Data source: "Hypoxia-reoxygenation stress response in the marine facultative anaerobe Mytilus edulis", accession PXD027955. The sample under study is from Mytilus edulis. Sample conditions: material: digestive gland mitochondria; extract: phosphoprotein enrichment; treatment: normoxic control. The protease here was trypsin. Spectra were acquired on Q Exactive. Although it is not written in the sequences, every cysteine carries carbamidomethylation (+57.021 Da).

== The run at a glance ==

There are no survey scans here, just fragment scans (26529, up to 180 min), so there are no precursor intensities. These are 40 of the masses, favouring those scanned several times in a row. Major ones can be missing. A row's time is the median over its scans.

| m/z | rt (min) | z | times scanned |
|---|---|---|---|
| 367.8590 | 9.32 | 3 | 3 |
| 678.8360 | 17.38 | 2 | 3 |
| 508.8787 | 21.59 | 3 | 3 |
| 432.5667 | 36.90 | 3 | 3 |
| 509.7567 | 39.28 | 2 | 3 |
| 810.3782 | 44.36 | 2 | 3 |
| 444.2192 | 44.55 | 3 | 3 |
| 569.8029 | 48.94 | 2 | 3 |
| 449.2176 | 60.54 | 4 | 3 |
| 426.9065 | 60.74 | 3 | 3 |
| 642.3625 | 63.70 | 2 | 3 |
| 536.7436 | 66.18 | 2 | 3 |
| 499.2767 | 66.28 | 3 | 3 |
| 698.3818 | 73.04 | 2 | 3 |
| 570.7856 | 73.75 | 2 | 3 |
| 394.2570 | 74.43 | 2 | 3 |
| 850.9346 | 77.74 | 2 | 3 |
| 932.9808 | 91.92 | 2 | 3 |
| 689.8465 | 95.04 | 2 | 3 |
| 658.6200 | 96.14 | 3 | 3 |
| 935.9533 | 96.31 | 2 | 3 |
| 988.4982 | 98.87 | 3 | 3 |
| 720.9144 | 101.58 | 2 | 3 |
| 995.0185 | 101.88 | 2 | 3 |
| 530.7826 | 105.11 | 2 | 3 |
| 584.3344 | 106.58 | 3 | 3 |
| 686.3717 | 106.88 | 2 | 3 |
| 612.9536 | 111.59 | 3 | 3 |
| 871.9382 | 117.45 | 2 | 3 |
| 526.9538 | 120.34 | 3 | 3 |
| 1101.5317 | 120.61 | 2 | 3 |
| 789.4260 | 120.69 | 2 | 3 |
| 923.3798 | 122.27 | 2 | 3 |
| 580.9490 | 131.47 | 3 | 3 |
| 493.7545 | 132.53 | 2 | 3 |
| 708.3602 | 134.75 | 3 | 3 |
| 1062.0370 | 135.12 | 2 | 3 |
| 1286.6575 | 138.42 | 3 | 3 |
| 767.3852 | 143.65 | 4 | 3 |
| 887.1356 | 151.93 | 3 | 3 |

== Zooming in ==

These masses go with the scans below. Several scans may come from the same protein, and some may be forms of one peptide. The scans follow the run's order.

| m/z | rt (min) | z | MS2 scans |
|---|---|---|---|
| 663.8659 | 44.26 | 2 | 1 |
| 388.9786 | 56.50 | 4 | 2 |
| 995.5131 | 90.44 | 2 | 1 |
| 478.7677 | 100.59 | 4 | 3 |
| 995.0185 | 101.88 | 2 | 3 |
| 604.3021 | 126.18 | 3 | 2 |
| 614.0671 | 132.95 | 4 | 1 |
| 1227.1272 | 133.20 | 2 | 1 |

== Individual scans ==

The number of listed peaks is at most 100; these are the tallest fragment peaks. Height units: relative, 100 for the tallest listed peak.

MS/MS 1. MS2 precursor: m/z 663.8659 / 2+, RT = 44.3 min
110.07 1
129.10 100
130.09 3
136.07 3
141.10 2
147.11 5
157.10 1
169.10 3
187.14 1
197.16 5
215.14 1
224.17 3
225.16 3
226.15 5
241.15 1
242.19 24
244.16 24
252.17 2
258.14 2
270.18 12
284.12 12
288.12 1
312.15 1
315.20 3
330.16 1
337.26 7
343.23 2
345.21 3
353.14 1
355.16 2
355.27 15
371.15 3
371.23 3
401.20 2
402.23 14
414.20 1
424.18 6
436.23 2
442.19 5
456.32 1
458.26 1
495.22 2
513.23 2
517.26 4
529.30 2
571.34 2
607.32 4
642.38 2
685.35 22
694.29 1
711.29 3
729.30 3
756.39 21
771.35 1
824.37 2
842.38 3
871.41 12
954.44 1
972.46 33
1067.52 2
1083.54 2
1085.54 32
Proposed sequence: LKITDAPADSAPK
Probability: 99%
From: Dihydrolipoyllysine-residue succinyltransferase component of 2-oxoglutarate dehydrogenase complex, mitochondrial (MEDL_41700, A0A8S3TBG8)
Identified fragments: 129.10 y1-H2O | 130.09 y1-NH3 | 141.10 int(AP-CO) | 147.11 y1 | 169.10 int(AP) | 187.14 int(IT-CO) | 215.14 int(IT) | 224.17 b2-H2O | 225.16 b2-NH3 | 226.15 y2-H2O | 242.19 b2 | 244.16 y2 | 284.12 int(DAP) | 288.12 int(TDA) | 312.15 int(ITD-H2O) | 315.20 y3 | 330.16 int(ITD) | 337.26 b3-H2O | 343.23 int(KIT) | 355.16 int(DAPA) | 355.27 b3 | 371.15 int(PADS) | 401.20 int(ITDA) | 402.23 y4 | 442.19 int(PADSA) | 456.32 b4 | 458.26 int(KITD) | 517.26 y5 | 571.34 b5 | 607.32 y12++ | 642.38 b6 | 685.35 y7 | 756.39 y8 | 871.41 y9 | 954.44 y10-H2O | 972.46 y10 | 1085.54 y11

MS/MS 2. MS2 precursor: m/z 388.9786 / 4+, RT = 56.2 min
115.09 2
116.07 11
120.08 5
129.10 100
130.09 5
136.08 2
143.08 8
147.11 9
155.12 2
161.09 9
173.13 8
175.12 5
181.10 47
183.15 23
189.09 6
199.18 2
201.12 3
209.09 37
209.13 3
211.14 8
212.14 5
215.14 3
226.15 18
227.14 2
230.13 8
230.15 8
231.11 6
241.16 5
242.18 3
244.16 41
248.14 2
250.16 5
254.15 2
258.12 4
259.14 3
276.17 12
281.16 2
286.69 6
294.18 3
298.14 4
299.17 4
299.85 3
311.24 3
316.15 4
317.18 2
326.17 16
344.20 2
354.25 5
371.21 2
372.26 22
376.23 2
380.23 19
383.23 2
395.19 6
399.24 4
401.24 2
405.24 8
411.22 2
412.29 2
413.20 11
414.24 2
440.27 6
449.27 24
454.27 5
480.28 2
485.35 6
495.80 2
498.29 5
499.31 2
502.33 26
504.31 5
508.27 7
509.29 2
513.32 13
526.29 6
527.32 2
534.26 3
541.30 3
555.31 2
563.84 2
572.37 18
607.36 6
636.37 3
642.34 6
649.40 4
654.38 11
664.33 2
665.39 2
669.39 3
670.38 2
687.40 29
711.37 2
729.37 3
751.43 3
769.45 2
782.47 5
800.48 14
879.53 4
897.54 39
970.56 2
Proposed sequence: EPISTKPLDSIKPK
Probability: 99%
From: Dihydrolipoyllysine-residue succinyltransferase component of 2-oxoglutarate dehydrogenase complex, mitochondrial (MEDL_41700, A0A8S3TBG8)
Identified fragments: 129.10 y1-H2O | 130.09 y1-NH3 | 147.11 y1 | 209.09 b2-H2O | 226.15 y2-H2O | 227.14 y2-NH3 | 244.16 y2 | 286.69 y5++ | 298.14 int(LDS-H2O) | 299.17 int(STK-H2O) | 299.85 y8+++ | 316.15 int(LDS) | 317.18 int(STK) | 326.17 int(PLD) | 344.20 y6++ | 354.25 y3-H2O | 372.26 y3 | 376.23 y10+++ | 405.24 y11+++ | 413.20 int(PLDS) | 440.27 y8-H2O++ | 449.27 y8++ | 454.27 int(KPLD) | 485.35 y4 | 504.31 y9-H2O++ | 513.32 y9++ | 526.29 int(PLDSI) | 527.32 int(PISTK) | 563.84 y10++ | 572.37 y5 | 607.36 y11++ | 654.38 int(PLDSIK) | 669.39 y6-H2O | 687.40 y6 | 782.47 y7-H2O | 800.48 y7 | 879.53 y8-H2O | 897.54 y8

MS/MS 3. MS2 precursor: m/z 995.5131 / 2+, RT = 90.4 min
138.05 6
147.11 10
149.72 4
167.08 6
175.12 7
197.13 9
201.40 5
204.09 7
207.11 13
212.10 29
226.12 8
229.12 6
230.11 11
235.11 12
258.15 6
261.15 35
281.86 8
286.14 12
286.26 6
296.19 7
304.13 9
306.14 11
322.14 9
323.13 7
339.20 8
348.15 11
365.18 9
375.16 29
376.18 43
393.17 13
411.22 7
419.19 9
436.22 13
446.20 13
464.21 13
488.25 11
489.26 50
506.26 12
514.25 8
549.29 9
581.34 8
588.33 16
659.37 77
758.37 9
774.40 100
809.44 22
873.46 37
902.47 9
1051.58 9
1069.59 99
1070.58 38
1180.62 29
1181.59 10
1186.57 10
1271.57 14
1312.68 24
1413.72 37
Proposed sequence: ASAYALTDQPVVN[Deamidated]AVIDNK
Probability: 99%
From: Dihydrolipoyllysine-residue succinyltransferase component of 2-oxoglutarate dehydrogenase complex, mitochondrial (MEDL_41700, A0A8S3TBG8)
Identified fragments: 147.11 y1 | 197.13 int(PV) | 207.11 int(AY-CO) | 212.10 b3-H2O | 226.12 int(QP) | 229.12 int(ID) | 230.11 b3 | 235.11 int(AY) | 261.15 y2 | 286.14 int(VN[Deamidated]A) | 296.19 int(PVV) | 304.13 int(SAY-H2O) | 306.14 int(AYA) | 322.14 int(SAY) | 365.18 a4 | 375.16 b4-H2O | 376.18 y3 | 393.17 b4 | 436.22 a5 | 446.20 b5-H2O | 464.21 b5 | 489.26 y4 | 588.33 y5 | 659.37 y6 | 774.40 y7 | 873.46 y8 | 1051.58 y10-H2O | 1069.59 y10 | 1180.62 y11-NH3 | 1312.68 y12 | 1413.72 y13

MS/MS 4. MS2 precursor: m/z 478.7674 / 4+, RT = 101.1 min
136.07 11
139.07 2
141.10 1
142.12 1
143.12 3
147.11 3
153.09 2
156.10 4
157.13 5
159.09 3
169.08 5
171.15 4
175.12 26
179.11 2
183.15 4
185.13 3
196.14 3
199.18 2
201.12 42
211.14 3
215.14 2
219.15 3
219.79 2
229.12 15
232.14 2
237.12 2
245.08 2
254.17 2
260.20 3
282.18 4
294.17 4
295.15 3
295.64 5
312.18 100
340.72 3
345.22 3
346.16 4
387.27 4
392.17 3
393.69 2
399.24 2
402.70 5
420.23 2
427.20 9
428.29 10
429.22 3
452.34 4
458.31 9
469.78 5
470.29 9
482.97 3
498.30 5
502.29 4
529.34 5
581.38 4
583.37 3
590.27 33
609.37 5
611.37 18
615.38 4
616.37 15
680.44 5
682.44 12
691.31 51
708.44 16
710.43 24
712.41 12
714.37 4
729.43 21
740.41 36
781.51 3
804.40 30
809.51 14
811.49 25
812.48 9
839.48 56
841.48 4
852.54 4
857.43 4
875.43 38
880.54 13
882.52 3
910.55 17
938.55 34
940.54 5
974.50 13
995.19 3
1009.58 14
Proposed sequence: VEIRPIMVVALTYDHR
Probability: 99%
From: Dihydrolipoyllysine-residue succinyltransferase component of 2-oxoglutarate dehydrogenase complex, mitochondrial (MEDL_41700, A0A8S3TBG8)
Identified fragments: 136.07 imm(Y) | 157.13 int(AL-CO) | 175.12 y1 | 183.15 int(PI-CO) | 185.13 int(AL) | 201.12 a2 | 211.14 int(PI) | 215.14 int(LT) | 229.12 b2 | 294.17 y2-H2O | 295.15 y2-NH3 | 295.64 y4++ | 312.18 y2 | 346.16 y5++ | 393.69 y6-H2O++ | 399.24 int(EIR) | 402.70 y6++ | 427.20 y3 | 429.22 y7-H2O++ | 469.78 b8++ | 498.30 b4 | 590.27 y4 | 611.37 b11++ | 680.44 a6 | 691.31 y5 | 708.44 b6 | 804.40 y6 | 839.48 b7 | 857.43 y7-H2O | 875.43 y7 | 910.55 a8 | 938.55 b8 | 974.50 y8

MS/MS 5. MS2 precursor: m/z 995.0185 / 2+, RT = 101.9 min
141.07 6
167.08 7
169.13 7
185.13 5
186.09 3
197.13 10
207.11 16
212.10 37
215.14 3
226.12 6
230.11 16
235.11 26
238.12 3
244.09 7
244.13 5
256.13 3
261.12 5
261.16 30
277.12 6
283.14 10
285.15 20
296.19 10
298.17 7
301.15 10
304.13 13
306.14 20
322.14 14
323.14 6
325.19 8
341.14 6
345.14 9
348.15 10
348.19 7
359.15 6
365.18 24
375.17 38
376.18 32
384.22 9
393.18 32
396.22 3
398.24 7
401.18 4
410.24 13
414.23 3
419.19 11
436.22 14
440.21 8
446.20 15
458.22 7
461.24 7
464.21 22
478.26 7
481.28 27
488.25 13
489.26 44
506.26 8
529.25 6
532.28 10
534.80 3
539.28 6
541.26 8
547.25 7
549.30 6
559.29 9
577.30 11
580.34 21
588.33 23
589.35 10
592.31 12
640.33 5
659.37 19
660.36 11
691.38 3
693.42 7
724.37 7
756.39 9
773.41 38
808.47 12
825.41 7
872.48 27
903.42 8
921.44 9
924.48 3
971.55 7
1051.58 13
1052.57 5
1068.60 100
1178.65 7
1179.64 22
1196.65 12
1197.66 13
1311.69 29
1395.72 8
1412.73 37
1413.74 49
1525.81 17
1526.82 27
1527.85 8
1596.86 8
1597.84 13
Relative to scan 3, the neutral mass is about 0.99 Da lighter. The peaks in common include scan 3's b3, b4, b5, y2, y3, y4, y5 and y6. Shifted by that mass: scan 3's y7 to 773.41, y8 to 872.48, y10 to 1068.60, y12 to 1311.69, y13 to 1412.73.
Proposed sequence: ASAYALTDQPVVNAVIDNK
Probability: 99%
From: Dihydrolipoyllysine-residue succinyltransferase component of 2-oxoglutarate dehydrogenase complex, mitochondrial (MEDL_41700, A0A8S3TBG8)
Identified fragments: 141.07 b2-H2O | 169.13 int(PV-CO) | 185.13 int(AL) | 186.09 int(NA) | 197.13 int(PV) | 207.11 int(AY-CO) | 212.10 b3-H2O | 215.14 int(LT) | 226.12 int(QP) | 230.11 b3 | 235.11 int(AY) | 244.09 int(DQ) | 244.13 y2-NH3 | 261.16 y2 | 285.15 int(VNA) | 296.19 int(PVV) | 304.13 int(SAY-H2O) | 306.14 int(AYA) | 322.14 int(SAY) | 325.19 int(QPV) | 341.14 int(DQP) | 345.14 int(TDQ) | 348.19 int(YAL) | 359.15 y3-NH3 | 365.18 a4 | 375.17 b4-H2O | 376.18 y3 | 384.22 int(VVNA) | 393.18 b4 | 398.24 int(NAVI) | 410.24 int(PVVN) | 436.22 a5 | 440.21 int(DQPV) | 446.20 b5-H2O | 458.22 int(LTDQ) | 464.21 b5 | 481.28 int(PVVNA) | 489.26 y4 | 534.80 y10++ | 549.30 a6 | 559.29 b6-H2O | 577.30 b6 | 580.34 int(PVVNAV) | 588.33 y5 | 659.37 y6 | 756.39 y7-NH3 | 773.41 y7 | 872.48 y8 | 903.42 b9-H2O | 971.55 y9 | 1051.58 y10-NH3 | 1068.60 y10 | 1178.65 y11-H2O | 1179.64 y11-NH3 | 1311.69 y12 | 1412.73 y13 | 1413.74 y13 isotope | 1525.81 y14 | 1526.82 y14 isotope | 1596.86 y15

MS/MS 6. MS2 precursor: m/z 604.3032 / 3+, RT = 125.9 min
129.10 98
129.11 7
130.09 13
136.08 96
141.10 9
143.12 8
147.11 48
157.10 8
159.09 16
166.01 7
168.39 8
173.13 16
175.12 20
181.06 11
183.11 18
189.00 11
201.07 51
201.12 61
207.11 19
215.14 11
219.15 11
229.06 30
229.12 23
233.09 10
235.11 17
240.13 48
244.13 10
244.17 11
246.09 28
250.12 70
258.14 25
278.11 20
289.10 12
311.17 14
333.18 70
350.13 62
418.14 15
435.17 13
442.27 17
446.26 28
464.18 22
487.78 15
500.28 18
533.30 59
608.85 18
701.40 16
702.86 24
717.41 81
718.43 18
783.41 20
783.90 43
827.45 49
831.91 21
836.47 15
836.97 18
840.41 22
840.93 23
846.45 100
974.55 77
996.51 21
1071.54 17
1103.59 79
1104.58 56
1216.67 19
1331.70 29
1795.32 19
Proposed sequence: MNYADIEKEIASLGEK
Probability: 99%
From: Dihydrolipoyllysine-residue succinyltransferase component of 2-oxoglutarate dehydrogenase complex, mitochondrial (MEDL_41700, A0A8S3TBG8)
Identified fragments: 129.10 y1-H2O | 130.09 y1-NH3 | 136.08 imm(Y) | 147.11 y1 | 173.13 int(SL-CO) | 183.11 int(SL-H2O) | 201.12 int(SL) | 207.11 int(YA-CO) | 229.06 b2-NH3 | 229.12 int(DI) | 235.11 int(YA) | 246.09 b2 | 250.12 int(NY-CO) | 258.14 y2-H2O | 278.11 int(NY) | 333.18 y3 | 350.13 int(YAD) | 442.27 int(KEIA) | 446.26 y4 | 464.18 int(NYAD) | 487.78 y9++ | 533.30 y5 | 608.85 y11++ | 717.41 y7 | 783.41 y14++ | 831.91 y15-NH3++ | 846.45 y8 | 974.55 y9 | 1103.59 y10 | 1216.67 y11 | 1331.70 y12

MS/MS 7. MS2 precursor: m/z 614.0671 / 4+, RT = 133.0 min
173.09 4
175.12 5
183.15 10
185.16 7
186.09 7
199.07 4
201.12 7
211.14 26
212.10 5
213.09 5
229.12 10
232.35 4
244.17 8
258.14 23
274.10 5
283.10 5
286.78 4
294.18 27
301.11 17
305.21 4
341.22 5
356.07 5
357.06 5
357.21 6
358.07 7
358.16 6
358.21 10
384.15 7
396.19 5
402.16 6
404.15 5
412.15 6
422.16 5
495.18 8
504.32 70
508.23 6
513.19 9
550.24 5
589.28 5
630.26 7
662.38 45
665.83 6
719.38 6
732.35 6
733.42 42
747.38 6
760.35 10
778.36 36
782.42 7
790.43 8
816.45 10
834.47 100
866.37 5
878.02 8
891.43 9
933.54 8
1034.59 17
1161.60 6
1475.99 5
Proposed sequence: SGIVEEYLVEDGQTVTAGTPLFK
Probability: 99%
From: Dihydrolipoyllysine-residue succinyltransferase component of 2-oxoglutarate dehydrogenase complex, mitochondrial (MEDL_41700, A0A8S3TBG8)
Identified fragments: 173.09 int(TA) | 183.15 int(PL-CO) | 186.09 int(GQ) | 201.12 int(TV) | 211.14 int(PL) | 229.12 int(VE) | 258.14 b3 | 294.18 y2 | 301.11 int(DGQ) | 357.21 b4 | 358.16 int(VEE) | 358.21 y7-H2O++ | 402.16 int(DGQT) | 422.16 int(EEY) | 504.32 y4 | 662.38 y6 | 733.42 y7 | 760.35 b7-H2O | 778.36 b7 | 816.45 y8-H2O | 834.47 y8 | 933.54 y9 | 1034.59 y10

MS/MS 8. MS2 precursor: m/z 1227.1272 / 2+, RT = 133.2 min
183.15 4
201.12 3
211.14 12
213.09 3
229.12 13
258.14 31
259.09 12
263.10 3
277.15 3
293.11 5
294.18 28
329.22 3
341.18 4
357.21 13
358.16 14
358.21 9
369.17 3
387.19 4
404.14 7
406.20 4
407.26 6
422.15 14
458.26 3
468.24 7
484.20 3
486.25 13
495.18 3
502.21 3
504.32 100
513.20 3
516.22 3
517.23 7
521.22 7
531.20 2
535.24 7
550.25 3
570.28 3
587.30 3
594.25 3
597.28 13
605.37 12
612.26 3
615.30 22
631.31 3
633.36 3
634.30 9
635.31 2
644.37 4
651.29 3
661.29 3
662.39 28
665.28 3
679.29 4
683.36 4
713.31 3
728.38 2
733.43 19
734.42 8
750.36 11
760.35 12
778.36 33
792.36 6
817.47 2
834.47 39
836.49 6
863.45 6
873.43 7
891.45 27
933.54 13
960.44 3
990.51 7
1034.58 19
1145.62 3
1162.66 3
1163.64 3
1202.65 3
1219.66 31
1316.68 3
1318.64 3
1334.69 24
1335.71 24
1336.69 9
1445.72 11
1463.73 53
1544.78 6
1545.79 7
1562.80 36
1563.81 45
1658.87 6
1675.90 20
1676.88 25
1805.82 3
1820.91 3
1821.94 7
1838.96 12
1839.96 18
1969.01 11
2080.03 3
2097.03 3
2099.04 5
The same neutral mass as scan 7, in a different charge state and at about the same time. Recurring here: that scan's b7, y2, y4, y6, y7, y8, y9 and y10.
Proposed sequence: SGIVEEYLVEDGQTVTAGTPLFK
Probability: 99%
From: Dihydrolipoyllysine-residue succinyltransferase component of 2-oxoglutarate dehydrogenase complex, mitochondrial (MEDL_41700, A0A8S3TBG8)
Identified fragments: 183.15 int(PL-CO) | 201.12 int(TV) | 211.14 int(PL) | 229.12 int(VE) | 258.14 b3 | 259.09 int(EE) | 277.15 y2-NH3 | 293.11 int(EY) | 294.18 y2 | 329.22 a4 | 357.21 b4 | 358.16 int(VEE) | 358.21 int(PLF) | 404.14 int(EEY-H2O) | 406.20 int(EYL) | 407.26 y3 | 422.15 int(EEY) | 458.26 a5 | 468.24 b5-H2O | 486.25 b5 | 504.32 y4 | 521.22 int(VEEY) | 535.24 int(EEYL) | 587.30 a6 | 597.28 b6-H2O | 605.37 y5 | 615.30 b6 | 644.37 y6-H2O | 662.39 y6 | 733.43 y7 | 750.36 a7 | 760.35 b7-H2O | 778.36 b7 | 834.47 y8 | 863.45 a8 | 873.43 b8-H2O | 891.45 b8 | 933.54 y9 | 990.51 b9 | 1034.58 y10 | 1145.62 y11-NH3 | 1202.65 y12-NH3 | 1219.66 y12 | 1316.68 y13-H2O | 1334.69 y13 | 1335.71 y13 isotope | 1445.72 y14-H2O | 1463.73 y14 | 1544.78 y15-H2O | 1545.79 y15-NH3 | 1562.80 y15 | 1563.81 y15 isotope | 1658.87 y16-NH3 | 1675.90 y16 | 1821.94 y17-NH3 | 1838.96 y17 | 1839.96 y17 isotope | 2080.03 y19-NH3 | 2097.03 y19

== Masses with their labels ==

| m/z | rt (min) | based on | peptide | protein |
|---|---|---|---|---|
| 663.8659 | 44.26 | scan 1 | LKITDAPADSAPK | Dihydrolipoyllysine-residue succinyltransferase component of 2-oxoglutarate dehydrogenase complex, mitochondrial (A0A8S3TBG8) |
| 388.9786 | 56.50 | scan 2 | EPISTKPLDSIKPK | Dihydrolipoyllysine-residue succinyltransferase component of 2-oxoglutarate dehydrogenase complex, mitochondrial (A0A8S3TBG8) |
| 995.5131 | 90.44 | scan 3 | ASAYALTDQPVVN[Deamidated]AVIDNK | Dihydrolipoyllysine-residue succinyltransferase component of 2-oxoglutarate dehydrogenase complex, mitochondrial (A0A8S3TBG8) |
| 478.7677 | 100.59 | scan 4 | VEIRPIMVVALTYDHR | Dihydrolipoyllysine-residue succinyltransferase component of 2-oxoglutarate dehydrogenase complex, mitochondrial (A0A8S3TBG8) |
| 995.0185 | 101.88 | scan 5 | ASAYALTDQPVVNAVIDNK | Dihydrolipoyllysine-residue succinyltransferase component of 2-oxoglutarate dehydrogenase complex, mitochondrial (A0A8S3TBG8) |
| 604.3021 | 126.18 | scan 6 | MNYADIEKEIASLGEK | Dihydrolipoyllysine-residue succinyltransferase component of 2-oxoglutarate dehydrogenase complex, mitochondrial (A0A8S3TBG8) |
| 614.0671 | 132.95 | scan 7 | SGIVEEYLVEDGQTVTAGTPLFK | Dihydrolipoyllysine-residue succinyltransferase component of 2-oxoglutarate dehydrogenase complex, mitochondrial (A0A8S3TBG8) |
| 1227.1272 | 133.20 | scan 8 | SGIVEEYLVEDGQTVTAGTPLFK | Dihydrolipoyllysine-residue succinyltransferase component of 2-oxoglutarate dehydrogenase complex, mitochondrial (A0A8S3TBG8) |

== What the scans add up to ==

- Scans 1, 2, 3, 4, 5, 6, 7 and 8: 6 peptides of Dihydrolipoyllysine-residue succinyltransferase component of 2-oxoglutarate dehydrogenase complex, mitochondrial (MEDL_41700, A0A8S3TBG8). These scans cover residues 133-168, 210-223, 304-322, 353-368 and 425-440 of its 468 residues.